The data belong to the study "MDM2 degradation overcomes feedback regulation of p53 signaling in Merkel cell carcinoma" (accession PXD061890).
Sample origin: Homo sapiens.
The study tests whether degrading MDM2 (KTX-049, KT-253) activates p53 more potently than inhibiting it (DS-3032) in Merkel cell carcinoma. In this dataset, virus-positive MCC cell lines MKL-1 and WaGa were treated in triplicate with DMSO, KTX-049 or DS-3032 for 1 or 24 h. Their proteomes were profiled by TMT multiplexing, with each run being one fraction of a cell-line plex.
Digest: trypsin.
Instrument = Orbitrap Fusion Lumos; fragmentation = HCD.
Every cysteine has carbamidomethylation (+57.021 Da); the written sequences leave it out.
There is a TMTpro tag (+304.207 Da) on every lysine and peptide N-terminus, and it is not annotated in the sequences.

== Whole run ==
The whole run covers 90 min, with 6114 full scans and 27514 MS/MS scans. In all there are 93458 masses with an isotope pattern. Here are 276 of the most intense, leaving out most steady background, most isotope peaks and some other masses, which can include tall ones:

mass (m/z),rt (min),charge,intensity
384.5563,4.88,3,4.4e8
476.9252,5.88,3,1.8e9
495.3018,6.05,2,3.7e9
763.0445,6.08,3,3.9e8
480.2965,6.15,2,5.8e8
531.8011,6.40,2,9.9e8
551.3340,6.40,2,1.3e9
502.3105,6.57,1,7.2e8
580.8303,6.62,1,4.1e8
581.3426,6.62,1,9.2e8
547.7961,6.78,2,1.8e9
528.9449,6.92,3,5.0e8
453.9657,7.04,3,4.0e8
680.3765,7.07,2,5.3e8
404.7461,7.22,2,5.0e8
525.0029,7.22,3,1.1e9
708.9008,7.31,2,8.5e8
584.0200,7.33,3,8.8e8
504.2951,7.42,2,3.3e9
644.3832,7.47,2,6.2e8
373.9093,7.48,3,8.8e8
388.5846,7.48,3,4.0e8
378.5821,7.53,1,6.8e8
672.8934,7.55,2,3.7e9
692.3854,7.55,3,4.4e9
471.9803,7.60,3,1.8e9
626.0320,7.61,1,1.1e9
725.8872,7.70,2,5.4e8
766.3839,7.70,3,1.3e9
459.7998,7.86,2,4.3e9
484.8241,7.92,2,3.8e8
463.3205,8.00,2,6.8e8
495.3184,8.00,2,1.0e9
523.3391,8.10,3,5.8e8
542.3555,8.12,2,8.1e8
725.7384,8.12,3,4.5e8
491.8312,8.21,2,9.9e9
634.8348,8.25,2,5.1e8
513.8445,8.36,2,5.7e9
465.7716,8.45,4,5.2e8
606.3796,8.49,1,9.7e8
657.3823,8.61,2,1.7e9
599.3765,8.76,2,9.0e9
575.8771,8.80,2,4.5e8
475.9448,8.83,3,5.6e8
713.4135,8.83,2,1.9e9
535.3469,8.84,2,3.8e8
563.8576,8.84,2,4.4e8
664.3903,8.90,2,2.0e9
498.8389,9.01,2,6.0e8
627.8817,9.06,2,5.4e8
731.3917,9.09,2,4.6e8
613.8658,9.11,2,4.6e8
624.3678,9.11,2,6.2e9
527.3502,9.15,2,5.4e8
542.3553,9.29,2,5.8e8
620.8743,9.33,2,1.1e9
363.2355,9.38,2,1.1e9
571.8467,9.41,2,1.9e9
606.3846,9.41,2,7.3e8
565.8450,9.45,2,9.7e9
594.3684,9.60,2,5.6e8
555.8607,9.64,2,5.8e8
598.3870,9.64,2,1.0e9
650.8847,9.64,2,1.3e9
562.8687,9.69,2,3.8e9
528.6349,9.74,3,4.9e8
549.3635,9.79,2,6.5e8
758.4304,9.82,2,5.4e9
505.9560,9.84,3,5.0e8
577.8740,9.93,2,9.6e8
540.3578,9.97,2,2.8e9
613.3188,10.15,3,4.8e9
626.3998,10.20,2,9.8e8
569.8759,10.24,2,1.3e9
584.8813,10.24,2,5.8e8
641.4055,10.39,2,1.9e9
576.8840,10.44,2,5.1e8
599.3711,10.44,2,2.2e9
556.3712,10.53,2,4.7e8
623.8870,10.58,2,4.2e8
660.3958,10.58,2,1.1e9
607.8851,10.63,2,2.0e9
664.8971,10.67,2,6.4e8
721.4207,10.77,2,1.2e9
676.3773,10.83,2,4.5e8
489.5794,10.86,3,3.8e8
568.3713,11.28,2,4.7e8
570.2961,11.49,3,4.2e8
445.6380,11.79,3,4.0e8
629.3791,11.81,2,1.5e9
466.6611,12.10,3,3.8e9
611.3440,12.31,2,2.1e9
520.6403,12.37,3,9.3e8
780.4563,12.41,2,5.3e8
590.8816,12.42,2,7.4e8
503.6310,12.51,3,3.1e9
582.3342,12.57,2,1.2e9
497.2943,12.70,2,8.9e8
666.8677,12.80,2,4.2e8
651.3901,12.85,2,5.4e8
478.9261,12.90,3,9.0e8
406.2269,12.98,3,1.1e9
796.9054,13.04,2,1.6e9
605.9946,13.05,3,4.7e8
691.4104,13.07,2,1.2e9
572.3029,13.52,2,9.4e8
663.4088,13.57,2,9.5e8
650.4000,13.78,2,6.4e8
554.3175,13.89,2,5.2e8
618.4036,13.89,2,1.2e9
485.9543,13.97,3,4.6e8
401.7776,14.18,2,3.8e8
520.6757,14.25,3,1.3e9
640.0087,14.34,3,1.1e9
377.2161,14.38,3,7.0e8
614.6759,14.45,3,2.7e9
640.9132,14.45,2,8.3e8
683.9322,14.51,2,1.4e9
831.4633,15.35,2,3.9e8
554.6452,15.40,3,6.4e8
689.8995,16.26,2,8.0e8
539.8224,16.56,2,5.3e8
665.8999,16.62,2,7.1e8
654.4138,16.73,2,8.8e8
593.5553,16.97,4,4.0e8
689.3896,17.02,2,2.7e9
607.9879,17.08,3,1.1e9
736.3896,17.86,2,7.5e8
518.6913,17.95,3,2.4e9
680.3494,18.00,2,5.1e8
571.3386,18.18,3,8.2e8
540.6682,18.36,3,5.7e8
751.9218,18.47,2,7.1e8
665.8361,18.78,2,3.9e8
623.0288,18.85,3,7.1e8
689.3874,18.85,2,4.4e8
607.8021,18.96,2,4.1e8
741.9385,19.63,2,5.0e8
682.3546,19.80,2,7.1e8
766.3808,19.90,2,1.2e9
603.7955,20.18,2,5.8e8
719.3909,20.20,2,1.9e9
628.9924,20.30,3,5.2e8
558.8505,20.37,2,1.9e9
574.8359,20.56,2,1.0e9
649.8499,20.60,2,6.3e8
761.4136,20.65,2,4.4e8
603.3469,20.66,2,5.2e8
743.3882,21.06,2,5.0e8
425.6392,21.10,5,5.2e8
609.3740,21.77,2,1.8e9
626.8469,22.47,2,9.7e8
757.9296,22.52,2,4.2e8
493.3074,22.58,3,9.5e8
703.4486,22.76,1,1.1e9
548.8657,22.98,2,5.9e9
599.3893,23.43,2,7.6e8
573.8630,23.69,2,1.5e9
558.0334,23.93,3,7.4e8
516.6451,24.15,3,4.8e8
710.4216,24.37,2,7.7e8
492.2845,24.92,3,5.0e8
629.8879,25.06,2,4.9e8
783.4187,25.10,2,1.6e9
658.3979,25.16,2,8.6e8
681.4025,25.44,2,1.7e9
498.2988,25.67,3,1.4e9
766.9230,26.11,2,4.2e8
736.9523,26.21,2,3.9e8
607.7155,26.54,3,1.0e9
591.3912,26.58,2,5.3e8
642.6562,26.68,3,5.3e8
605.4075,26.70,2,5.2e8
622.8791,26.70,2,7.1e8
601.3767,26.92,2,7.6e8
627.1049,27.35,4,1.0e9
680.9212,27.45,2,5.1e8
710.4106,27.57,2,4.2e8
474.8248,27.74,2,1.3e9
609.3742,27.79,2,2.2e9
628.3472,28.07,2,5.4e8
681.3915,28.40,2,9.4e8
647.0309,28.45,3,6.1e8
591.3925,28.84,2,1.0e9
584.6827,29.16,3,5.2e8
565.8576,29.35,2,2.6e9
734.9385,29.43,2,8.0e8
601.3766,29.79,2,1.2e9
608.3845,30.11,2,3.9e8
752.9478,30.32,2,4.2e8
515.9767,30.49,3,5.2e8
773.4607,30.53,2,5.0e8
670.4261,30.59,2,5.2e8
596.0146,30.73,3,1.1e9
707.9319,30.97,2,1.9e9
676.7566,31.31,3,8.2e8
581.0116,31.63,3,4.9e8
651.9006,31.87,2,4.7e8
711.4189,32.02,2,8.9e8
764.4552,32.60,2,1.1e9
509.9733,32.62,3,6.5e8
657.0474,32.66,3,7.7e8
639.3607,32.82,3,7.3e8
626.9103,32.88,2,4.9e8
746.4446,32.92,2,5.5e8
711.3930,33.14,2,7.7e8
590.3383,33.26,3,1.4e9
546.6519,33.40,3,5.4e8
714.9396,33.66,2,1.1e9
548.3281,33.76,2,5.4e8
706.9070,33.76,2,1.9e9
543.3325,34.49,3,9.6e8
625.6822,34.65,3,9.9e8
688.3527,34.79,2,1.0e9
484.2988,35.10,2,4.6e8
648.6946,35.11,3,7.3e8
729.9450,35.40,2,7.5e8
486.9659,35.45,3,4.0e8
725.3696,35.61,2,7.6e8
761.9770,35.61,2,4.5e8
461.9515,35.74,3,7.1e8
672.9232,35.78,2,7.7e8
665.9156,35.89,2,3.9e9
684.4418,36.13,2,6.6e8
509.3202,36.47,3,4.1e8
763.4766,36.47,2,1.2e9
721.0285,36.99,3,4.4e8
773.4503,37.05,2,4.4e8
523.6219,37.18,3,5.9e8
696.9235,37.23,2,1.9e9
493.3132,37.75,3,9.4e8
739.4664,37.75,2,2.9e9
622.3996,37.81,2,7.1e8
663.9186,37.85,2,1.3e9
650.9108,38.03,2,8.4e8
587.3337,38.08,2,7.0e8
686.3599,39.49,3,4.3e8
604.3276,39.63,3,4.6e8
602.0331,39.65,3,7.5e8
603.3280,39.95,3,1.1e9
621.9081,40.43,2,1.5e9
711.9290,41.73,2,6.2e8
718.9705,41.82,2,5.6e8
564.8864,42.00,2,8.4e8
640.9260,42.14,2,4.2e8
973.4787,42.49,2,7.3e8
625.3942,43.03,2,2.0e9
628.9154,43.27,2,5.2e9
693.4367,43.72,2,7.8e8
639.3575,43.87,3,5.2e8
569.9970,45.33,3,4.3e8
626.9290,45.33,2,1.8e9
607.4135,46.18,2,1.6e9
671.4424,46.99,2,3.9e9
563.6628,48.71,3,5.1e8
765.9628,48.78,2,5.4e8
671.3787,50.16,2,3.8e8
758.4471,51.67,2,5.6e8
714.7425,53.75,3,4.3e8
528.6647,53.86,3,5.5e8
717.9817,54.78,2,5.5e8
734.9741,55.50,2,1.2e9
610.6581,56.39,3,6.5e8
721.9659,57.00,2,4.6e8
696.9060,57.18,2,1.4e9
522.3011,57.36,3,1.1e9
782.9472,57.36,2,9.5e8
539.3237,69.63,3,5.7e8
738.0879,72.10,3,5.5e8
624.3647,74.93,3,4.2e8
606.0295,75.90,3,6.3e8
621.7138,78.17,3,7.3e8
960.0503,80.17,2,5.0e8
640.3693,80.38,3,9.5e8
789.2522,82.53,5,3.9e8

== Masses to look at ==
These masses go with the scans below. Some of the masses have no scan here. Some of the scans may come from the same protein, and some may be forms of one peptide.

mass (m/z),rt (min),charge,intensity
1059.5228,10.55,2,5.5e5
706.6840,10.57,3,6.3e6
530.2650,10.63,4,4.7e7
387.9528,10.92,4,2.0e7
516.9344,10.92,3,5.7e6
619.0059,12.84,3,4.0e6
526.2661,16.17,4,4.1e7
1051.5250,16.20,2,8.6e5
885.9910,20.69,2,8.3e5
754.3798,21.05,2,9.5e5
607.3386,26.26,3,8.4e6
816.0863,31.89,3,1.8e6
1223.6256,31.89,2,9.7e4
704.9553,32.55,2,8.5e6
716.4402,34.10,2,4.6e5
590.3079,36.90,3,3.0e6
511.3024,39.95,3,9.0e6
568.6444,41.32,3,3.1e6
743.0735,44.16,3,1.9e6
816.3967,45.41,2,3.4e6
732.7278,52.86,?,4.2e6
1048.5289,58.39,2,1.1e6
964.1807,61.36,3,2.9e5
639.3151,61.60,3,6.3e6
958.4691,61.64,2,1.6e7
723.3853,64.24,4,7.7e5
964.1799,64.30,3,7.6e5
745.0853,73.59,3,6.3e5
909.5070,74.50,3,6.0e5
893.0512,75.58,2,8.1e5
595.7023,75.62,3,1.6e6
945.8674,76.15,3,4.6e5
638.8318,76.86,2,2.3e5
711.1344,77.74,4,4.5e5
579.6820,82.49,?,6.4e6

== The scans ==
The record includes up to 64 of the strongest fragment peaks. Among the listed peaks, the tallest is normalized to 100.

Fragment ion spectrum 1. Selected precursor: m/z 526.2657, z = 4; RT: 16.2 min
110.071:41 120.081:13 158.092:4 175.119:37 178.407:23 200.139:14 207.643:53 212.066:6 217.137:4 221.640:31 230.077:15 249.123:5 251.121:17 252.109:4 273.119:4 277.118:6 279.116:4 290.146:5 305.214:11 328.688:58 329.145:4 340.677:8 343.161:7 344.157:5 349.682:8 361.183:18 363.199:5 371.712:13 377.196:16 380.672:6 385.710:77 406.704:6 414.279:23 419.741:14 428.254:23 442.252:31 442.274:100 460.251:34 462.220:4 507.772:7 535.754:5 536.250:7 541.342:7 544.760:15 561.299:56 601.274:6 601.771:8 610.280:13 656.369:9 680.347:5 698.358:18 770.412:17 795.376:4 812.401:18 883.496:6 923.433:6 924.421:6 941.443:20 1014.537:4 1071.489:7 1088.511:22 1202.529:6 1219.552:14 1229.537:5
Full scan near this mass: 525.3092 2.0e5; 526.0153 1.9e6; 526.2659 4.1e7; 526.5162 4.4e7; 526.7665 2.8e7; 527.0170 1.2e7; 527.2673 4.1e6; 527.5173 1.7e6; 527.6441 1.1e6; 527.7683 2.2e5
Hits: {"HVDNIMFENHTVADR": 0.99}
From: Nuclear protein localization protein 4 homolog (NPLOC4, Q8TAT6)
What each peak is: {"immonium H": 110.071, "immonium F": 120.081, "y1-NH3": 158.092, "y1": 175.119, "b1(2+)": 221.640, "int DN": 230.077, "int FE-CO": 249.123, "int MF-CO": 251.121, "int NH": 252.109, "y2-NH3": 273.119, "int FE": 277.118, "int MF": 279.116, "y2": 290.146, "whole tag": 305.214, "b3(2+)": 328.688, "int VDN": 329.145, "y6-H2O(2+)": 340.677, "int DNI": 343.161, "y3-NH3": 344.157, "y6(2+)": 349.682, "y3": 361.183, "b4-NH3(2+)": 377.196, "b4(2+)": 385.710, "y7(2+)": 406.704, "a1": 414.279, "b5(2+)": 442.252, "b1": 442.274, "y4": 460.251, "y8-H2O(2+)": 462.220, "b6(2+)": 507.772, "y9-H2O(2+)": 535.754, "y9-NH3(2+)": 536.250, "b2": 541.342, "y9(2+)": 544.760, "y5": 561.299, "y10-H2O(2+)": 601.274, "y10-NH3(2+)": 601.771, "y10(2+)": 610.280, "b3": 656.369, "y6-H2O": 680.347, "y6": 698.358, "b4": 770.412, "y7-NH3": 795.376, "y7": 812.401, "b5": 883.496, "y8-H2O": 923.433, "y8-NH3": 924.421, "y8": 941.443, "b6": 1014.537, "y9-NH3": 1071.489, "y9": 1088.511, "y10-NH3": 1202.529, "y10": 1219.552}

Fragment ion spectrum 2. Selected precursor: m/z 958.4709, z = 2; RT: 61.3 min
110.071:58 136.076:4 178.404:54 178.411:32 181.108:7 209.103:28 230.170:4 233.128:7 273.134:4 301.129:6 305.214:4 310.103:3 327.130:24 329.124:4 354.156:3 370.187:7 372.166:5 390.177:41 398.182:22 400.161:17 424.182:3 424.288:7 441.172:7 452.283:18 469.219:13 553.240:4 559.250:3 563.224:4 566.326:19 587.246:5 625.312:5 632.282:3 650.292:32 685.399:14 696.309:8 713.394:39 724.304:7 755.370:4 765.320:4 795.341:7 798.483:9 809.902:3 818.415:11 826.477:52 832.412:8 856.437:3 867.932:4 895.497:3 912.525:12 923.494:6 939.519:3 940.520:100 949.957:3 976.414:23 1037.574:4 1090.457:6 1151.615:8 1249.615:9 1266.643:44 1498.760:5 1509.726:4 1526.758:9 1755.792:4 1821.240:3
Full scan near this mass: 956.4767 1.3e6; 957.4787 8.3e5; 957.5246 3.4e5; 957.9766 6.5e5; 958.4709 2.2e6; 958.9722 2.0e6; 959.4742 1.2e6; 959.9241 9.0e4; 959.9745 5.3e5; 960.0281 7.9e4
Hits: {"FNFLNPNDPYHAY": 0.99}
From: Splicing factor 3A subunit 1 (SF3A1, Q15459)
What each peak is: {"immonium H": 110.071, "immonium Y": 136.076, "int HA-CO": 181.108, "int HA": 209.103, "int YH-CO": 273.134, "int YH": 301.129, "whole tag": 305.214, "int PND": 327.130, "y3-H2O": 372.166, "y3": 390.177, "int PYH": 398.182, "int PNDP": 424.182, "a1": 424.288, "int NPND": 441.172, "b1": 452.283, "int PYHA": 469.219, "y4": 553.240, "b2": 566.326, "int PNDPY": 587.246, "y5": 650.292, "a3": 685.399, "b3": 713.394, "int PNDPYH": 724.304, "y6": 765.320, "a4": 798.483, "b4": 826.477, "b11(2+)": 832.412, "b12(2+)": 867.932, "a5": 912.525, "b5-NH3": 923.494, "b5": 940.520, "p-NH3(2+)": 949.957, "y8": 976.414, "b6": 1037.574, "y9": 1090.457, "b7": 1151.615, "b8-NH3": 1249.615, "b8": 1266.643, "a10": 1498.760, "b10-NH3": 1509.726, "b10": 1526.758}

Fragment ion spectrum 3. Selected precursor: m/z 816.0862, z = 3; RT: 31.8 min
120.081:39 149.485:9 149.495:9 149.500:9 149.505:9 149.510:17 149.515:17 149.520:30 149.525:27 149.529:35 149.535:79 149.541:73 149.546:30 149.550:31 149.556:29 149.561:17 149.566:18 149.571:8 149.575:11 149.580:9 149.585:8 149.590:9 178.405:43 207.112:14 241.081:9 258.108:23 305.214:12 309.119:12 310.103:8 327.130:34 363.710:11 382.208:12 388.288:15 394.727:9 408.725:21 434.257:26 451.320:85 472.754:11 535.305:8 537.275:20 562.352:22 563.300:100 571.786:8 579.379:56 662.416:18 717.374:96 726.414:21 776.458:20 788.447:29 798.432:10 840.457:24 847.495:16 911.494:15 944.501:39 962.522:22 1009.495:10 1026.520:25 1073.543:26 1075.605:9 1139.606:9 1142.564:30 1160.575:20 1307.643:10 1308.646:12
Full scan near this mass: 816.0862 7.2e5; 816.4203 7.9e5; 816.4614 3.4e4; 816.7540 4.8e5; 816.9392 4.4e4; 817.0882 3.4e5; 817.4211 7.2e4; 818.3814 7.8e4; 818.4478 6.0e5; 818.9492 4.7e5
Hits: {"EEPGVQESFLDANM(ox)QK": 0.99}
From: Histone acetyltransferase KAT6A (KAT6A, Q92794)
What each peak is: {"immonium F": 120.081, "int QE": 258.108, "whole tag": 305.214, "y3(2+)": 363.710, "int PGVQ": 382.208, "b1": 434.257, "y1": 451.320, "a2": 535.305, "y2-NH3": 562.352, "b2": 563.300, "y2": 579.379, "y3-CH4SO": 662.416, "b4": 717.374, "y3": 726.414, "y4-CH4SO": 776.458, "b5-H2O": 798.432, "y4": 840.457, "y5-CH4SO": 847.495, "y5": 911.494, "b6": 944.501, "y6-CH4SO": 962.522, "y6-NH3": 1009.495, "y6": 1026.520, "b7": 1073.543, "y7-CH4SO": 1075.605, "y7": 1139.606, "b8-H2O": 1142.564, "b8": 1160.575, "b9": 1307.643, "b9 M+1": 1308.646}

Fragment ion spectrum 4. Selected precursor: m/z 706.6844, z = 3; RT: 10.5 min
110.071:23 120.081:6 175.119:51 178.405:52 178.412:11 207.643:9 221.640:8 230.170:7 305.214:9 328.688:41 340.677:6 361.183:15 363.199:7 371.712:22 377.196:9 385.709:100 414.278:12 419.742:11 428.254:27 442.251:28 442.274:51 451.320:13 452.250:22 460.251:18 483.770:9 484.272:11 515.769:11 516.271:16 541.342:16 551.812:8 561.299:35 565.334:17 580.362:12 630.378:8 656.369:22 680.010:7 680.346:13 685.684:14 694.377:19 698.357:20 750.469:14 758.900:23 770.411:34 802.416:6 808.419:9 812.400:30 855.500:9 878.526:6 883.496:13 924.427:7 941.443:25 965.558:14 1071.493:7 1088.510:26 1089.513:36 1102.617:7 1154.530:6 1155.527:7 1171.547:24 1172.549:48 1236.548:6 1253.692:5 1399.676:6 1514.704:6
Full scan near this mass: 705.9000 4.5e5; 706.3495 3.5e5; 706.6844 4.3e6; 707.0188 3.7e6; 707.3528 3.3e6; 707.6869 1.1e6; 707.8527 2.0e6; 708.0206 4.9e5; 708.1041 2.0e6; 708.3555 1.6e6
Relative to scan 1, this peptide measures about 16.00 Da heavier. The peaks in common include that scan's y1, y3, y4, y5, y6, y7, y8 and y9. Shifted by that mass, divided by the ion's charge: scan 1's b6(2+) to 515.769.
Hits: {"HVDNIM(ox)FENHTVADR": 0.99}
From: Nuclear protein localization protein 4 homolog (NPLOC4, Q8TAT6)
What each peak is: {"immonium H": 110.071, "immonium F": 120.081, "y1": 175.119, "b1(2+)": 221.640, "whole tag": 305.214, "b3(2+)": 328.688, "y6-H2O(2+)": 340.677, "y3": 361.183, "b4-NH3(2+)": 377.196, "b4(2+)": 385.709, "a1": 414.278, "b5(2+)": 442.251, "b1": 442.274, "y4": 460.251, "b6(2+)": 515.769, "b2": 541.342, "y5": 561.299, "b3": 656.369, "y6-H2O": 680.346, "y6": 698.357, "b4": 770.411, "y7": 812.400, "a5": 855.500, "b5": 883.496, "y8": 941.443, "y9-NH3": 1071.493, "y9": 1088.510, "y10-CH4SO": 1171.547}

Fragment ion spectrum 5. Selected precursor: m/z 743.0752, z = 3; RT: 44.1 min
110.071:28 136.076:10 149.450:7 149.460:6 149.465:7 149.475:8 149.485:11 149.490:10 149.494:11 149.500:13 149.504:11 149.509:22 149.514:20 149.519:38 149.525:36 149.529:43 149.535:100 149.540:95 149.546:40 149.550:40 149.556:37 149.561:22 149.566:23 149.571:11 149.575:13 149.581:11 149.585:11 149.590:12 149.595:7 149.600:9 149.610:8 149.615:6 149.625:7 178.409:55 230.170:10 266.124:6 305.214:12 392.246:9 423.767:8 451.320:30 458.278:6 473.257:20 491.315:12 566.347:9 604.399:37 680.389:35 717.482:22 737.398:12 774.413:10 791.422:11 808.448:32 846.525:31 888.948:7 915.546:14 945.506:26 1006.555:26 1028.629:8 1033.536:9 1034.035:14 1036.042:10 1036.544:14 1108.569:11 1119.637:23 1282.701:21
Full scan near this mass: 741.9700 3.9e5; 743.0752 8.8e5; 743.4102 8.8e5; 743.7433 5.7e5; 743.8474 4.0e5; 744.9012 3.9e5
Hits: {"SVILECLYHQNDK": 0.99}
From: Histone acetyltransferase KAT6A (KAT6A, Q92794)
What each peak is: {"immonium H": 110.071, "immonium Y": 136.076, "whole tag": 305.214, "b1": 392.246, "y1": 451.320, "y5(2+)": 473.257, "b2": 491.315, "y2": 566.347, "b3": 604.399, "y3": 680.389, "b4": 717.482, "p-NH3(3+)": 737.398, "b10(2+)": 774.413, "y4-NH3": 791.422, "y4": 808.448, "b5": 846.525, "b12(2+)": 888.948, "y5": 945.506, "b6": 1006.555, "y6": 1108.569, "b7": 1119.637, "b8": 1282.701}

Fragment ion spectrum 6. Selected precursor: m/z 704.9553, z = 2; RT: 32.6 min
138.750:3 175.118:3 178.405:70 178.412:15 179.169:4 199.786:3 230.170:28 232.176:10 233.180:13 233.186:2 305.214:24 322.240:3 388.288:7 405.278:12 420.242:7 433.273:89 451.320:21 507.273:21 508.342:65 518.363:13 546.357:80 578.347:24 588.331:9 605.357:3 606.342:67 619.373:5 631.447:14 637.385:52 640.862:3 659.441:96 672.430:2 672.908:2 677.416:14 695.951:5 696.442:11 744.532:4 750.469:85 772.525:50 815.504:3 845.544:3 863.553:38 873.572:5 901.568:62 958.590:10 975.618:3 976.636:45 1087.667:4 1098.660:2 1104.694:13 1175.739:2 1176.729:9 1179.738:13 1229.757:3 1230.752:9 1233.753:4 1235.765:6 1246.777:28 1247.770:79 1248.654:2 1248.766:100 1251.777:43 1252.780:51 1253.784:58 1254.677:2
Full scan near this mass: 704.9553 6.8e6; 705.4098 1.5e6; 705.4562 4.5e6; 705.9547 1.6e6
Hits: {"QLILEGK": 0.99}
From: Probable ATP-dependent RNA helicase DDX49 (DDX49, Q9Y6V7)
What each peak is: {"whole tag": 305.214, "a1": 405.278, "b1": 433.273, "y1": 451.320, "y2": 508.342, "a2": 518.363, "b2": 546.357, "y3-H2O": 619.373, "a3": 631.447, "y3": 637.385, "b3": 659.441, "p-H2O(2+)": 695.951, "p-NH3(2+)": 696.442, "a4": 744.532, "y4": 750.469, "b4": 772.525, "y5-H2O": 845.544, "y5": 863.553, "a5": 873.572, "b5": 901.568, "b6": 958.590, "y6": 976.636}

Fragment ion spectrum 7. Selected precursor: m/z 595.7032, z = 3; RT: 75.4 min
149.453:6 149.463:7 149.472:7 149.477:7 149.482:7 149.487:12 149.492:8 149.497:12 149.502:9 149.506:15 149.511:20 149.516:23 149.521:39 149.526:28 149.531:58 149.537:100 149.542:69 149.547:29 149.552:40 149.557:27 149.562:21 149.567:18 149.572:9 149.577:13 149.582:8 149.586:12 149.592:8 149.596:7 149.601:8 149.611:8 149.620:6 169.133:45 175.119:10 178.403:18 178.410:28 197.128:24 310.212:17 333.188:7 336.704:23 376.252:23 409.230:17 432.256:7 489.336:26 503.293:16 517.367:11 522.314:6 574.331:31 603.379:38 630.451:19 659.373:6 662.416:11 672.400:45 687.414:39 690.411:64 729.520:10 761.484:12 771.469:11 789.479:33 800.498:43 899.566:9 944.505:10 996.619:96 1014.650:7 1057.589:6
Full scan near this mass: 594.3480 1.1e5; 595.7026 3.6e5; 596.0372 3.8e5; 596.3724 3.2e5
Hits: {"ALNSVPVIIAAVGTR": 0.99}
From: Rho-related BTB domain-containing protein 3 (RHOBTB3, O94955)
What each peak is: {"y1": 175.119, "int PVI": 310.212, "y3": 333.188, "b1": 376.252, "y4": 432.256, "b2": 489.336, "y5": 503.293, "y6": 574.331, "b3": 603.379, "a4": 662.416, "b4-H2O": 672.400, "y7": 687.414, "b4": 690.411, "a5": 761.484, "b5-H2O": 771.469, "b5": 789.479, "y8": 800.498, "y9": 899.566, "y10": 996.619}

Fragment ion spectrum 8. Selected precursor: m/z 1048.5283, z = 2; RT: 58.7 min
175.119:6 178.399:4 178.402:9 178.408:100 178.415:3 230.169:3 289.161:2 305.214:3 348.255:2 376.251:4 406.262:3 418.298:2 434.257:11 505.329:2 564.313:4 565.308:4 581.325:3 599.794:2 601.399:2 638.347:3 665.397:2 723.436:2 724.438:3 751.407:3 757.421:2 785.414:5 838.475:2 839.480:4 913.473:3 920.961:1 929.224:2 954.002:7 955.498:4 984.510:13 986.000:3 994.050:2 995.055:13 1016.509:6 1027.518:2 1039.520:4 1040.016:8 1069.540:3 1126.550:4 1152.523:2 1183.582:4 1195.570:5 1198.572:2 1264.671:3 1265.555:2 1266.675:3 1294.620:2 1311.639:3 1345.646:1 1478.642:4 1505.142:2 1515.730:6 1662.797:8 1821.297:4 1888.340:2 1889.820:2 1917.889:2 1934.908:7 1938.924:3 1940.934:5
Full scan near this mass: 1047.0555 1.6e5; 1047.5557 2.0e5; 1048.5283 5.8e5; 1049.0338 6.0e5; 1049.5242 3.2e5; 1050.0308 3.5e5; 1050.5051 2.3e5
Hits: {"EFGFQNNGFSVYINR": 0.99}
From: Nuclear protein localization protein 4 homolog (NPLOC4, Q8TAT6)
What each peak is: {"y1": 175.119, "y2": 289.161, "whole tag": 305.214, "a1": 406.262, "b1": 434.257, "y4": 565.308, "b2": 581.325, "b3": 638.347, "y6": 751.407, "a4": 757.421, "b4": 785.414, "b5": 913.473, "y8": 955.498, "b6": 1027.518, "p-H2O(2+)": 1039.520, "p-NH3(2+)": 1040.016, "y9": 1069.540, "y10": 1183.582, "b8": 1198.572, "y11-NH3": 1294.620, "y11": 1311.639, "b9": 1345.646, "y13": 1515.730, "y14": 1662.797}

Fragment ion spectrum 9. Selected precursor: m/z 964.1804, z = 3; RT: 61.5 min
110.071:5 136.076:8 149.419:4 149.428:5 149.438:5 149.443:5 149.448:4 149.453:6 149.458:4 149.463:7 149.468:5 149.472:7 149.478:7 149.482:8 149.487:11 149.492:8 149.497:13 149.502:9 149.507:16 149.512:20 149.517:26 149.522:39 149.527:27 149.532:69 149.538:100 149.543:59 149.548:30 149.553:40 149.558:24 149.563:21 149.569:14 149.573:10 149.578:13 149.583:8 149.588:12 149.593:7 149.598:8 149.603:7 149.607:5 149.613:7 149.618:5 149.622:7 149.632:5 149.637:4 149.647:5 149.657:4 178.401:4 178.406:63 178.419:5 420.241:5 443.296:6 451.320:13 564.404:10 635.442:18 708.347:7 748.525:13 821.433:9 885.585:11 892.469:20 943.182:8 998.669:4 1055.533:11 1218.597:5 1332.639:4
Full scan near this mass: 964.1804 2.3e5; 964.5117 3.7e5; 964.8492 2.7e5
Hits: {"DSNSLAYYNM(ox)AN(deam)GAVIHLALK": 0.90}
From: Splicing factor 3A subunit 1 (SF3A1, Q15459)
What each peak is: {"immonium H": 110.071, "immonium Y": 136.076, "b1": 420.241, "y5(2+)": 443.296, "y1": 451.320, "y2": 564.404, "y3": 635.442, "b4": 708.347, "y4": 748.525, "b5": 821.433, "y5": 885.585, "b6": 892.469, "y6": 998.669, "b7": 1055.533, "b8": 1218.597, "b9": 1332.639}

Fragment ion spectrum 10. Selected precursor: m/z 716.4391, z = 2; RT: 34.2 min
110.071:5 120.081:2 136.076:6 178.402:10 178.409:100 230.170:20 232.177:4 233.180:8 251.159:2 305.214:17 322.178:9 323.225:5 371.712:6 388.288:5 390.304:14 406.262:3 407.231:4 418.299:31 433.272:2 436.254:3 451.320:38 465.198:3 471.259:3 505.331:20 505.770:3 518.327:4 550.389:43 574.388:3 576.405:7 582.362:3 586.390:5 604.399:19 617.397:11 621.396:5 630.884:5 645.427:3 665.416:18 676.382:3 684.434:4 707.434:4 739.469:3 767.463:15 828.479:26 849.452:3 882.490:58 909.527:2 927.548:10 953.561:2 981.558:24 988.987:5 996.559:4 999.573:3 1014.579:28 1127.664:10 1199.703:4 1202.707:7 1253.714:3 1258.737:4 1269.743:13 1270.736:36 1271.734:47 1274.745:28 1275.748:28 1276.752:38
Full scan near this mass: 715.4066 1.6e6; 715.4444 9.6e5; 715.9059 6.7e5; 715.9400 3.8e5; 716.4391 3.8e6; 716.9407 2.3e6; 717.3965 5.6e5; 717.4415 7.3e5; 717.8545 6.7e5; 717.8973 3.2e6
Hits: {"LSVYDVK": 0.99}
From: Inositol polyphosphate-4-phosphatase type I A (INPP4A, Q96PE3)
What each peak is: {"immonium Y": 136.076, "whole tag": 305.214, "a1": 390.304, "b1": 418.299, "y1": 451.320, "int SVYD": 465.198, "b2": 505.331, "y2": 550.389, "a3": 576.405, "b3-H2O": 586.390, "b3": 604.399, "y3": 665.416, "p-H2O(2+)": 707.434, "a4": 739.469, "b4": 767.463, "y4": 828.479, "b5": 882.490, "y5": 927.548, "a6": 953.561, "b6": 981.558, "y6": 1014.579}

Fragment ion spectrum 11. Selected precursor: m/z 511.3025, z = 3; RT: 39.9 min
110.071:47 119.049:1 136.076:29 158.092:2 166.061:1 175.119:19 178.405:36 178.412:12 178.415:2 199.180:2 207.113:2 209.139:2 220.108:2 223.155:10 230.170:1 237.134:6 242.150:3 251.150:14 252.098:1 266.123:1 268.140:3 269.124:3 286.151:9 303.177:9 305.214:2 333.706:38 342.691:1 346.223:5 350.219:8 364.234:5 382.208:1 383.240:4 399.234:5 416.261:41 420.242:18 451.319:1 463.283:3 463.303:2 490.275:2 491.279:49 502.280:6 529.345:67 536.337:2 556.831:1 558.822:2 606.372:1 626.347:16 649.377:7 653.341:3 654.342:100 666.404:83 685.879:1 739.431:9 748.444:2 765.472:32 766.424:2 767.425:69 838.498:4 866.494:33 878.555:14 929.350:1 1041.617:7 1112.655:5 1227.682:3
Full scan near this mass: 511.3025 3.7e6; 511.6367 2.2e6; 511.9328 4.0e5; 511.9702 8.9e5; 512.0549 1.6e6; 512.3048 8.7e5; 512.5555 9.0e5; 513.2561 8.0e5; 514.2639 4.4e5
Hits: {"DAYLVHLIQR": 0.99}
From: Probable ATP-dependent RNA helicase DDX49 (DDX49, Q9Y6V7)
What each peak is: {"immonium H": 110.071, "immonium Y": 136.076, "y1-NH3": 158.092, "y1": 175.119, "int VH-CO": 209.139, "int HL-CO": 223.155, "int VH": 237.134, "int IQ": 242.150, "int HL": 251.150, "y2-NH3": 286.151, "y2": 303.177, "whole tag": 305.214, "y5(2+)": 333.706, "int LVH": 350.219, "int HLI": 364.234, "y6(2+)": 383.240, "y3-NH3": 399.234, "y3": 416.261, "b1": 420.242, "a2": 463.283, "int LVHL": 463.303, "b2": 491.279, "b6(2+)": 502.280, "y4": 529.345, "y9(2+)": 556.831, "b7(2+)": 558.822, "a3": 626.347, "y5-NH3": 649.377, "b3": 654.342, "y5": 666.404, "a4": 739.431, "y6-NH3": 748.444, "y6": 765.472, "b4": 767.425, "a5": 838.498, "b5": 866.494, "y7": 878.555, "y8": 1041.617, "y9": 1112.655}

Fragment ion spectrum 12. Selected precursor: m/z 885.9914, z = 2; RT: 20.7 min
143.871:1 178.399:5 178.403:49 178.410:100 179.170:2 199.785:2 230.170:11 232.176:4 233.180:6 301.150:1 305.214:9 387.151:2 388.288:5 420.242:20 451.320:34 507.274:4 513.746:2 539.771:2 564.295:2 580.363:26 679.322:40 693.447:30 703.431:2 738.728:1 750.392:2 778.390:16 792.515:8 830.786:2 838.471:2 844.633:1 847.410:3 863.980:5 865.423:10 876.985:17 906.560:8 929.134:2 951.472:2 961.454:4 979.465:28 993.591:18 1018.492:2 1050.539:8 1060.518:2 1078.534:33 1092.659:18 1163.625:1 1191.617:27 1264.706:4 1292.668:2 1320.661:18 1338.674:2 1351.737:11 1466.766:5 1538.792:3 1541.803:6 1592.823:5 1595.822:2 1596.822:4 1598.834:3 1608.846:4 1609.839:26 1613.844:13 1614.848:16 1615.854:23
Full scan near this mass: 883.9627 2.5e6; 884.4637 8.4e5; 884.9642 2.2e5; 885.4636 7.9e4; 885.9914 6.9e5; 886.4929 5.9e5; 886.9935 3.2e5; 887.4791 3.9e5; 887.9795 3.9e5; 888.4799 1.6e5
Hits: {"DSGDVSNVIEK": 0.99}
From: Rho-related BTB domain-containing protein 3 (RHOBTB3, O94955)
What each peak is: {"int VSN": 301.150, "whole tag": 305.214, "b1": 420.242, "y1": 451.320, "b2": 507.274, "b3": 564.295, "y2": 580.363, "b4": 679.322, "y3": 693.447, "a5": 750.392, "b5": 778.390, "y4": 792.515, "b6-H2O": 847.410, "b6": 865.423, "p-H2O(2+)": 876.985, "y5": 906.560, "a7": 951.472, "b7-H2O": 961.454, "b7": 979.465, "y6": 993.591, "a8": 1050.539, "b8-H2O": 1060.518, "b8": 1078.534, "y7": 1092.659, "a9": 1163.625, "b9": 1191.617, "y9": 1264.706, "a10": 1292.668, "b10": 1320.661, "y10": 1351.737}

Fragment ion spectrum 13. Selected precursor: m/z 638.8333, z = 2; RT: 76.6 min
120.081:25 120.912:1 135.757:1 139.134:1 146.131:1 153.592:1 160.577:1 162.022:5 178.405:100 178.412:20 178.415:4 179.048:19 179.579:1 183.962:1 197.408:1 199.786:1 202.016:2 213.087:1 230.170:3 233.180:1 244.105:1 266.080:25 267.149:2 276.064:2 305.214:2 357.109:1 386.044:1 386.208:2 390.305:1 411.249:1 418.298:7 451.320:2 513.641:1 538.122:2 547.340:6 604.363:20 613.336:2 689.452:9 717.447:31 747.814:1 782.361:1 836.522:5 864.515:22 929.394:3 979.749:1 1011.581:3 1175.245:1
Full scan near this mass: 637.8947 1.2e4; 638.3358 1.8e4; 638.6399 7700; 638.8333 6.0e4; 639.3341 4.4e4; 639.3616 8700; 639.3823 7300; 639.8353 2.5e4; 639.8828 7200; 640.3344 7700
Hits: {"LEGIFFSC": 0.99}
From: Phytanoyl-CoA hydroxylase-interacting protein-like (PHYHIPL, Q96FC7)
What each peak is: {"immonium F": 120.081, "y1": 179.048, "y2": 266.080, "whole tag": 305.214, "a1": 390.305, "b1": 418.298, "b2": 547.340, "b3": 604.363, "a4": 689.452, "b4": 717.447, "a5": 836.522, "b5": 864.515, "b6": 1011.581}

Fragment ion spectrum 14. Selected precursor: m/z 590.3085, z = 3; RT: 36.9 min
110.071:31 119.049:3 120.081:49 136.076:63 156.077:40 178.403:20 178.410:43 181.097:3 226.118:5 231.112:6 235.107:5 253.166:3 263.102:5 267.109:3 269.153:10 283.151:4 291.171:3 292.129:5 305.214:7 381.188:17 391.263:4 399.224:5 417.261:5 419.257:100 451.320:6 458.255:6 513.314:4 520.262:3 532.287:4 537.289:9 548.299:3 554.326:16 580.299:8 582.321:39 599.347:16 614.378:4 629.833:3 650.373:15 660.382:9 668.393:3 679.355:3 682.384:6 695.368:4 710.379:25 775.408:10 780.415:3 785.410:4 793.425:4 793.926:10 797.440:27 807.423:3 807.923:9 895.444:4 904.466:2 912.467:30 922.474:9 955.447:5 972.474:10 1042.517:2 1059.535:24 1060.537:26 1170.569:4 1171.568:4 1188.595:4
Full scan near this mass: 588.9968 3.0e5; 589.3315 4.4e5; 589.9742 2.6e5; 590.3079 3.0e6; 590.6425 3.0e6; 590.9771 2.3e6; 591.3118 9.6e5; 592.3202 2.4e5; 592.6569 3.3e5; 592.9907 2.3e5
Hits: {"NYQFDFLRPQH": 0.99}
From: Splicing factor 3A subunit 1 (SF3A1, Q15459)
What each peak is: {"immonium H": 110.071, "immonium F": 120.081, "immonium Y": 136.076, "y1": 156.077, "int PQ": 226.118, "int FD-CO": 235.107, "int FD": 263.102, "y2-NH3": 267.109, "int YQ": 292.129, "whole tag": 305.214, "y3": 381.188, "a1": 391.263, "y6(2+)": 399.224, "int FLR": 417.261, "b1": 419.257, "y4-NH3": 520.262, "int DFLR": 532.287, "y4": 537.289, "a2": 554.326, "b2": 582.321, "y5": 650.373, "a3": 682.384, "b3": 710.379, "y6-NH3": 780.415, "y6": 797.440, "b10(2+)": 807.423, "y7-NH3": 895.444, "y7": 912.467, "b5-NH3": 955.447, "b5": 972.474, "y8-NH3": 1042.517, "y8": 1059.535, "y8 M+1": 1060.537, "y9-NH3": 1170.569, "y9-NH3 M+1": 1171.568}

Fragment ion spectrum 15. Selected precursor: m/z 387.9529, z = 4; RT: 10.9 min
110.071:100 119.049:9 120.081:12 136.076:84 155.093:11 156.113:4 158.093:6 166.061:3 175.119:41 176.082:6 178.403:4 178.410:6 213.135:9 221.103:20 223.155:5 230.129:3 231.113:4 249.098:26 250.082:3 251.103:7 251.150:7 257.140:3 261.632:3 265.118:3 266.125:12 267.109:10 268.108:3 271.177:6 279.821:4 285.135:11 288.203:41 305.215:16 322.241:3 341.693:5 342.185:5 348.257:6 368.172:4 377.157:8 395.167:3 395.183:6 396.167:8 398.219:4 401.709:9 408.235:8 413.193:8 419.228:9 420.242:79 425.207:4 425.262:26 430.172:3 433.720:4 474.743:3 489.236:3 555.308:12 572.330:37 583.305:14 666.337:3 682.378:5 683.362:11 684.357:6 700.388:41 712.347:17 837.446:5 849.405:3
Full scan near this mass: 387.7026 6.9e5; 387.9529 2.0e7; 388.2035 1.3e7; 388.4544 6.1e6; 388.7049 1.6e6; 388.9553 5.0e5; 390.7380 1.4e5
Hits: {"DYEHQFHLR": 0.99}
From: Rab GTPase-binding effector protein 1 (RABEP1, Q15276)
What each peak is: {"immonium H": 110.071, "immonium F": 120.081, "immonium Y": 136.076, "y1-NH3": 158.093, "y1": 175.119, "y3(2+)": 213.135, "int HL-CO": 223.155, "int EH-H2O": 249.098, "int HL": 251.150, "int FH-CO": 257.140, "int HQ": 266.125, "int EH": 267.109, "y2-NH3": 271.177, "y6(3+)": 279.821, "int FH": 285.135, "y2": 288.203, "whole tag": 305.215, "y5-NH3(2+)": 342.185, "int EHQ-H2O": 377.157, "int EHQ": 395.167, "int FHL": 398.219, "y3-NH3": 408.235, "int HQF": 413.193, "y6(2+)": 419.228, "b1": 420.242, "b4(2+)": 425.207, "y3": 425.262, "int YEH": 430.172, "y7-H2O(2+)": 474.743, "b5(2+)": 489.236, "a2": 555.308, "y4": 572.330, "b2": 583.305, "y5-NH3": 683.362, "a3": 684.357, "y5": 700.388, "b3": 712.347, "y6": 837.446, "b4": 849.405}

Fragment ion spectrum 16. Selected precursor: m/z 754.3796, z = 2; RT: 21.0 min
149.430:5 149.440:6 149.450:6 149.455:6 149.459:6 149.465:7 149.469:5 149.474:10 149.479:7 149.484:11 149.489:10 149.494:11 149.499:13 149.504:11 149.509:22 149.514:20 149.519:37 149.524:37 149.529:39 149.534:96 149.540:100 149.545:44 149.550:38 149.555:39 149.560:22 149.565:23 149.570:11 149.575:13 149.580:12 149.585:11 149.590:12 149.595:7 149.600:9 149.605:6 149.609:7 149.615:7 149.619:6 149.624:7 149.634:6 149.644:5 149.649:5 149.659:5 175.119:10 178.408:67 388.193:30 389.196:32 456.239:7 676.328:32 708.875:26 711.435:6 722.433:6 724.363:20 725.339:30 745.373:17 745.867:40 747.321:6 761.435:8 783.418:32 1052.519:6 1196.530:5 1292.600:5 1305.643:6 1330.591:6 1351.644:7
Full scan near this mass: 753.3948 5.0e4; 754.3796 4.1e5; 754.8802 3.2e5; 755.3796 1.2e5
Hits: unassigned

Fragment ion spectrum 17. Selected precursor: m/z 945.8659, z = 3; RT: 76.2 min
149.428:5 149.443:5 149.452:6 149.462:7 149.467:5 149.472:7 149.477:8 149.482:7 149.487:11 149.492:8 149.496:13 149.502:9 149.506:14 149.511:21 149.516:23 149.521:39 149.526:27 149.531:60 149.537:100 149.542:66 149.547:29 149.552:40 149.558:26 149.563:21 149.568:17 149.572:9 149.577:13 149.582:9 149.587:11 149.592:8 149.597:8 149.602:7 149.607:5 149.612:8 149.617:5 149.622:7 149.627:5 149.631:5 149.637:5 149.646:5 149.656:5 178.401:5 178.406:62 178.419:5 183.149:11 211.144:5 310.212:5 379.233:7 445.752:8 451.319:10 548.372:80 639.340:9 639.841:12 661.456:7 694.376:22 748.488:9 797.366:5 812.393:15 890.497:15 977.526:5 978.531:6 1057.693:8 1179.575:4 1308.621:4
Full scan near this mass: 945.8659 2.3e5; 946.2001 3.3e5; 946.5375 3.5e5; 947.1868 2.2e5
Hits: {"EIM(ox)PVSTQACVIEPIVSIPK": 0.90}
From: Histone acetyltransferase KAT6A (KAT6A, Q92794)
What each peak is: {"y1": 451.319, "y2": 548.372, "y3": 661.456, "b3": 694.376, "y4": 748.488, "b5": 890.497, "b6": 977.526, "b6 M+1": 978.531, "y7": 1057.693}

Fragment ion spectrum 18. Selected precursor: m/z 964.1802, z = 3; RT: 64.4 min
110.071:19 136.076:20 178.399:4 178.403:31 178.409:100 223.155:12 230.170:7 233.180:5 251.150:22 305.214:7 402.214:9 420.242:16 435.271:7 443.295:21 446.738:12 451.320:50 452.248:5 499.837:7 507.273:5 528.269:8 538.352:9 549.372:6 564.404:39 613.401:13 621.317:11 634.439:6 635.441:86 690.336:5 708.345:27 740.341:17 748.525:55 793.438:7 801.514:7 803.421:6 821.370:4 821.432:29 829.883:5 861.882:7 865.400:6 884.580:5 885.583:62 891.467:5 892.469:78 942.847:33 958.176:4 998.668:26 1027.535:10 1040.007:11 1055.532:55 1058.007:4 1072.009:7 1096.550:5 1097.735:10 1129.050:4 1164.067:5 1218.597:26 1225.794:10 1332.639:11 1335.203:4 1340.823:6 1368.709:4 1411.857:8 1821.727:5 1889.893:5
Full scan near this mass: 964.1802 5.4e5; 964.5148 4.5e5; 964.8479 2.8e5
Same precursor as scan 9, but 3 min later. The peaks in common include scan 9's b9, y1, y2, y3, y4, y5, y5(2+) and y6.
Hits: {"DSNSLAYYNM(ox)AN(deam)GAVIHLALK": 0.99}
From: Splicing factor 3A subunit 1 (SF3A1, Q15459)
What each peak is: {"immonium H": 110.071, "immonium Y": 136.076, "int IH-CO": 223.155, "int IH": 251.150, "whole tag": 305.214, "b1": 420.242, "int IHLA": 435.271, "y5(2+)": 443.295, "y1": 451.320, "y6(2+)": 499.837, "b2": 507.273, "y7(2+)": 549.372, "y2": 564.404, "y9(2+)": 613.401, "b3": 621.317, "y3": 635.441, "b4-H2O": 690.336, "b4": 708.345, "y4": 748.525, "a5": 793.438, "b5-H2O": 803.421, "b5": 821.432, "y5": 885.583, "b6": 892.469, "p-CH4SO(3+)": 942.847, "p-H2O(3+)": 958.176, "y6": 998.668, "a7": 1027.535, "b7": 1055.532, "b17(2+)": 1072.009, "y7": 1097.735, "b19(2+)": 1164.067, "b8": 1218.597, "y9": 1225.794, "b9": 1332.639, "y10": 1340.823, "y11": 1411.857}

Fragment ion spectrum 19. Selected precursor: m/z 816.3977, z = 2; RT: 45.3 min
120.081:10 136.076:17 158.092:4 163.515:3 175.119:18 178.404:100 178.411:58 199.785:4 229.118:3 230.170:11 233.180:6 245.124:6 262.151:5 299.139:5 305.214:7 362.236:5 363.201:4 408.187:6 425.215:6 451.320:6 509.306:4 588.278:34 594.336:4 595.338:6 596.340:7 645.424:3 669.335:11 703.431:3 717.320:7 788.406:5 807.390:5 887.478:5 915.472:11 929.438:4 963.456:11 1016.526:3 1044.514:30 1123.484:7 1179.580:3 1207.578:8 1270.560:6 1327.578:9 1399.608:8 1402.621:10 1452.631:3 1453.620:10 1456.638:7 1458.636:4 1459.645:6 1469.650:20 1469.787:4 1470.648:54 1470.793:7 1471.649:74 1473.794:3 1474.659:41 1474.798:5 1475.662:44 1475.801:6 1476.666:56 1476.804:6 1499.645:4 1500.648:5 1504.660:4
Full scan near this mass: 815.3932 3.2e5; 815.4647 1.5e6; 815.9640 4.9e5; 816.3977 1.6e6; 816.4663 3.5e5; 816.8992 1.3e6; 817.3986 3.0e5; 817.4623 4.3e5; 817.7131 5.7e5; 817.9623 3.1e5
Hits: {"GFCFVEYYSR": 0.99}
From: Nuclear cap-binding protein subunit 2 (NCBP2, P52298)
What each peak is: {"immonium F": 120.081, "immonium Y": 136.076, "y1-NH3": 158.092, "y1": 175.119, "y2-NH3": 245.124, "y2": 262.151, "whole tag": 305.214, "b1": 362.236, "y3-NH3": 408.187, "y3": 425.215, "b2": 509.306, "y4": 588.278, "b3": 669.335, "y5": 717.320, "p-H2O(2+)": 807.390, "a5": 887.478, "b5": 915.472, "y7": 963.456, "a6": 1016.526, "b6": 1044.514, "y8": 1123.484, "a7": 1179.580, "b7": 1207.578, "y9": 1270.560}

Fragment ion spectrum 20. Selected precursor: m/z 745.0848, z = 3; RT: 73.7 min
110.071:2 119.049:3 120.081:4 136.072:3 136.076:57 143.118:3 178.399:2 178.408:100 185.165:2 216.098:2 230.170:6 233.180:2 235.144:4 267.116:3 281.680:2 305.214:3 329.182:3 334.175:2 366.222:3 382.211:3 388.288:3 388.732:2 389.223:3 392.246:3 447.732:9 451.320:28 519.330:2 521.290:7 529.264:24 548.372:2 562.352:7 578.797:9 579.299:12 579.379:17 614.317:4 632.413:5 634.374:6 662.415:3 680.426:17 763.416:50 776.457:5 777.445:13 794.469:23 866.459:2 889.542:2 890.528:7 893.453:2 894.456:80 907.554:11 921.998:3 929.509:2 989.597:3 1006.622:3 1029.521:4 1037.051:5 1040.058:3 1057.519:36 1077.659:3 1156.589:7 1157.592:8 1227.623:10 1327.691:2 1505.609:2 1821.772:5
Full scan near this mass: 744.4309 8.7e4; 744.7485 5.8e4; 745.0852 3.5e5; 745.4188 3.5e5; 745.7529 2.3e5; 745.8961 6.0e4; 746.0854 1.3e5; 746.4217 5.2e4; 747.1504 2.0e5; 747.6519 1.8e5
Hits: {"TDLEMYVAVLNTQK": 0.99}
From: Rab GTPase-binding effector protein 1 (RABEP1, Q15276)
What each peak is: {"immonium Y": 136.076, "int NT": 216.098, "y2-NH3(2+)": 281.680, "whole tag": 305.214, "int LNT": 329.182, "int YVA": 334.175, "y4-H2O(2+)": 388.732, "y4-NH3(2+)": 389.223, "y1": 451.320, "b2": 521.290, "y2-NH3": 562.352, "y2": 579.379, "b3": 634.374, "y3-H2O": 662.415, "y3": 680.426, "b4": 763.416, "y4-H2O": 776.457, "y4-NH3": 777.445, "y4": 794.469, "a5": 866.459, "y5-H2O": 889.542, "y5-NH3": 890.528, "b5": 894.456, "y5": 907.554, "y6-NH3": 989.597, "y6": 1006.622, "a6": 1029.521, "b6": 1057.519, "y7": 1077.659, "b7": 1156.589, "b7 M+1": 1157.592, "b8": 1227.623}

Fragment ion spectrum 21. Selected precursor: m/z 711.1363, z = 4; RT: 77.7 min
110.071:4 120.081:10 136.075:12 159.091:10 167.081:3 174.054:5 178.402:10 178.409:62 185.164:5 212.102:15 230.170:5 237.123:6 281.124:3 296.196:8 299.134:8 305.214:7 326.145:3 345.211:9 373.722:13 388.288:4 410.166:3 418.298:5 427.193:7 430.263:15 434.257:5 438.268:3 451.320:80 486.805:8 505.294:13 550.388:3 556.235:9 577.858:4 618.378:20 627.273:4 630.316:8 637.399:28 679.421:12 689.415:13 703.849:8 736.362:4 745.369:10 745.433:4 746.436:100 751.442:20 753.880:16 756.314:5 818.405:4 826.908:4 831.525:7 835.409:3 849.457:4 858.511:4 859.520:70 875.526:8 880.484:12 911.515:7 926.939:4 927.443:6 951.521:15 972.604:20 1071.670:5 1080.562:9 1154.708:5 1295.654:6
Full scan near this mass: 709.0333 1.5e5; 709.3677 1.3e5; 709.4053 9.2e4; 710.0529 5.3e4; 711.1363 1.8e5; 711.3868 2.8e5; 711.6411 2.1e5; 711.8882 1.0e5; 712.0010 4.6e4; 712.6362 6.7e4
Hits: {"EALAGLLVTYPNSQEAENWK": 0.99}
From: Microtubule-actin cross-linking factor 1, isoforms 1/2/3/4/5 (MACF1, Q9UPN3)
What each peak is: {"immonium Y": 136.075, "immonium W": 159.091, "int PN": 212.102, "int PNS-H2O": 281.124, "int PNS": 299.134, "whole tag": 305.214, "int PNSQ": 427.193, "b1": 434.257, "y1": 451.320, "b2": 505.294, "int PNSQE": 556.235, "b3": 618.378, "int PNSQEA": 627.273, "y2": 637.399, "b4": 689.415, "y10-NH3(2+)": 745.369, "b5": 746.436, "y3": 751.442, "y10(2+)": 753.880, "a6": 831.525, "y11(2+)": 835.409, "b6": 859.520, "y4": 880.484, "y5": 951.521, "b7": 972.604, "b8": 1071.670, "y6": 1080.562, "b9-H2O": 1154.708, "y8": 1295.654}

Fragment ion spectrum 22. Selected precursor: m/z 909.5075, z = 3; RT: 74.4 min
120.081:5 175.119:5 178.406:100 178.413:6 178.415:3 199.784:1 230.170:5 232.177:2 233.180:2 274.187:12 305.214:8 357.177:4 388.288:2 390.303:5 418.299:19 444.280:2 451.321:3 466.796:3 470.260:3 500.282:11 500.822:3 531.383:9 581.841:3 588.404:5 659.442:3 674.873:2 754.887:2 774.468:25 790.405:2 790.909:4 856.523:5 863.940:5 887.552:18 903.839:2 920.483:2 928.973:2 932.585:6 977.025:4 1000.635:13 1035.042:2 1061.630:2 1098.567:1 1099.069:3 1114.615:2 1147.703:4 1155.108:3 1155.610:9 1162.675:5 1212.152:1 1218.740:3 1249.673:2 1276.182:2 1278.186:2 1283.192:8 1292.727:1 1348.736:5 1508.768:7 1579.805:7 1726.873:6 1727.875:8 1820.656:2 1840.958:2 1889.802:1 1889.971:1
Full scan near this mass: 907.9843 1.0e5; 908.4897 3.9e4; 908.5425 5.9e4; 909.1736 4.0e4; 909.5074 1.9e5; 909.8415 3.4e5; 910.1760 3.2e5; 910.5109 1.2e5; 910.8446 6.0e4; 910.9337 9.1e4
Hits: {"ILGADLIFACGETEKPEVR": 0.99}
From: Microtubule-actin cross-linking factor 1, isoforms 1/2/3/4/5 (MACF1, Q9UPN3)
What each peak is: {"immonium F": 120.081, "y1": 175.119, "y2": 274.187, "whole tag": 305.214, "int LGAD": 357.177, "a1": 390.303, "b1": 418.299, "y5(2+)": 466.796, "y4": 500.282, "b2": 531.383, "y7(2+)": 581.841, "b3": 588.404, "b4": 659.442, "y9(2+)": 674.873, "y10(2+)": 754.887, "b5": 774.468, "y11(2+)": 790.405, "y12(2+)": 863.940, "b6": 887.552, "y13(2+)": 920.483, "y5": 932.585, "y14(2+)": 977.025, "b7": 1000.635, "y6": 1061.630, "y17(2+)": 1098.567, "y17(2+) M+1": 1099.069, "b8": 1147.703, "y18(2+)": 1155.108, "y7": 1162.675, "b9": 1218.740, "y9": 1348.736, "y10": 1508.768, "y11": 1579.805, "y12": 1726.873, "y12 M+1": 1727.875}

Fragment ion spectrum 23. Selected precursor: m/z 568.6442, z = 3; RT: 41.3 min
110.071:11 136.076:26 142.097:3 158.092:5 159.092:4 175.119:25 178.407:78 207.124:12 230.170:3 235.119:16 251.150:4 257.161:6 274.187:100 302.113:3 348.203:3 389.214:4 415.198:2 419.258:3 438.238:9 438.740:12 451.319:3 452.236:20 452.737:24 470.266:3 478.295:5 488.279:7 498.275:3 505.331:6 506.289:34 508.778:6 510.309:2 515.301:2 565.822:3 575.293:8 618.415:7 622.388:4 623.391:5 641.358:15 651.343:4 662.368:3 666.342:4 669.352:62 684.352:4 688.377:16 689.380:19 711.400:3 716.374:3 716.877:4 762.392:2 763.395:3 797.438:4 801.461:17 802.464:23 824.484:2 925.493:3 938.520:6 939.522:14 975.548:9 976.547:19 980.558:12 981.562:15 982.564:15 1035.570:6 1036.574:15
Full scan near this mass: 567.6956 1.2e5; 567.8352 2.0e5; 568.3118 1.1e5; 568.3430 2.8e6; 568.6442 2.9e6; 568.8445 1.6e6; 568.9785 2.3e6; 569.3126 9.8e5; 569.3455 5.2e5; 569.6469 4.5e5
Hits: {"GGSYPHLLWDVR": 0.99}
From: DDB1- and CUL4-associated factor 6 (DCAF6, Q58WW2)
What each peak is: {"immonium H": 110.071, "immonium Y": 136.076, "y1-NH3": 158.092, "immonium W": 159.092, "y1": 175.119, "int PH-CO": 207.124, "int PH": 235.119, "int HL": 251.150, "y2-NH3": 257.161, "y2": 274.187, "int WD": 302.113, "int PHL": 348.203, "y3": 389.214, "int LWD": 415.198, "b2": 419.258, "b6(2+)": 452.236, "a3": 478.295, "b3-H2O": 488.279, "b3": 506.289, "b7(2+)": 508.778, "y4": 575.293, "a4": 641.358, "b4-H2O": 651.343, "b4": 669.352, "y5": 688.377, "int PHLLWD": 762.392, "y6": 801.461, "y7": 938.520, "y8": 1035.570}

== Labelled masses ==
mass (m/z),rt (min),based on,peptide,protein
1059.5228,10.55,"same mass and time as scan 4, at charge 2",HVDNIM(ox)FENHTVADR,NPLOC4
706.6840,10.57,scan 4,HVDNIM(ox)FENHTVADR,NPLOC4
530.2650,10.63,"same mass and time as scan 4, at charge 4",HVDNIM(ox)FENHTVADR,NPLOC4
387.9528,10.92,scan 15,DYEHQFHLR,RABEP1
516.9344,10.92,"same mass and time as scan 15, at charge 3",DYEHQFHLR,RABEP1
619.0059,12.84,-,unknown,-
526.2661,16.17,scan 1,HVDNIMFENHTVADR,NPLOC4
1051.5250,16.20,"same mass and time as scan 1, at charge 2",HVDNIMFENHTVADR,NPLOC4
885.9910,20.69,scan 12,DSGDVSNVIEK,RHOBTB3
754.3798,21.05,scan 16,unknown,-
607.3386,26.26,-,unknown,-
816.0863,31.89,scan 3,EEPGVQESFLDANM(ox)QK,KAT6A
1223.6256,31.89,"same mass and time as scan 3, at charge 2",EEPGVQESFLDANM(ox)QK,KAT6A
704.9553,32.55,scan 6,QLILEGK,DDX49
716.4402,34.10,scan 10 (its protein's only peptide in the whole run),LSVYDVK,INPP4A (rests on one peptide)
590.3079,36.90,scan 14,NYQFDFLRPQH,SF3A1
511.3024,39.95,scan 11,DAYLVHLIQR,DDX49
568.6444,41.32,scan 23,GGSYPHLLWDVR,DCAF6
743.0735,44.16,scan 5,SVILECLYHQNDK,KAT6A
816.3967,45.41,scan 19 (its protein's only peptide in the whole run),GFCFVEYYSR,NCBP2 (rests on one peptide)
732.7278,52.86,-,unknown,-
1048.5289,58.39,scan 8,EFGFQNNGFSVYINR,NPLOC4
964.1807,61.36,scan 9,DSNSLAYYNM(ox)AN(deam)GAVIHLALK,SF3A1
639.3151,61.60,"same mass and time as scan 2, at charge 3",FNFLNPNDPYHAY,SF3A1
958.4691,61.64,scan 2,FNFLNPNDPYHAY,SF3A1
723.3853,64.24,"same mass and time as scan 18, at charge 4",DSNSLAYYNM(ox)AN(deam)GAVIHLALK,SF3A1
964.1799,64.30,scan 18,DSNSLAYYNM(ox)AN(deam)GAVIHLALK,SF3A1
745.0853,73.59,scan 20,TDLEMYVAVLNTQK,RABEP1
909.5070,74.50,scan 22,ILGADLIFACGETEKPEVR,MACF1
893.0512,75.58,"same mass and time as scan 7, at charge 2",ALNSVPVIIAAVGTR,RHOBTB3
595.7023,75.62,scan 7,ALNSVPVIIAAVGTR,RHOBTB3
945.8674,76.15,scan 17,EIM(ox)PVSTQACVIEPIVSIPK,KAT6A
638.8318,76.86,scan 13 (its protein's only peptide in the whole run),LEGIFFSC,PHYHIPL (rests on one peptide)
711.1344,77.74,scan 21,EALAGLLVTYPNSQEAENWK,MACF1
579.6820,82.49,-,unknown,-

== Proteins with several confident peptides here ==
- Scans 1, 4 and 8: 2 peptides of Nuclear protein localization protein 4 homolog (NPLOC4, Q8TAT6). These scans cover residues 36-50 and 222-236 of its 608 residues.
- Scans 2, 9, 14 and 18: 3 peptides of Splicing factor 3A subunit 1 (SF3A1, Q15459). These scans cover residues 81-93, 192-202 and 766-786 of its 793 residues.
- Scans 3, 5 and 17: 3 peptides of Histone acetyltransferase KAT6A (KAT6A, Q92794). These scans cover residues 697-709, 1178-1197 and 1343-1358 of its 2004 residues.
- Scans 6 and 11: 2 peptides of Probable ATP-dependent RNA helicase DDX49 (DDX49, Q9Y6V7). These scans cover residues 232-241 and 415-421 of its 483 residues.
- Scans 7 and 12: 2 peptides of Rho-related BTB domain-containing protein 3 (RHOBTB3, O94955). These scans cover residues 122-136 and 367-377 of its 611 residues.
- Scans 15 and 20: 2 peptides of Rab GTPase-binding effector protein 1 (RABEP1, Q15276). These scans cover residues 127-135 and 232-245 of its 862 residues.
- Scans 21 and 22: 2 peptides of Microtubule-actin cross-linking factor 1, isoforms 1/2/3/4/5 (MACF1, Q9UPN3). These scans cover residues 4529-4548 and 6066-6084 of its 7388 residues.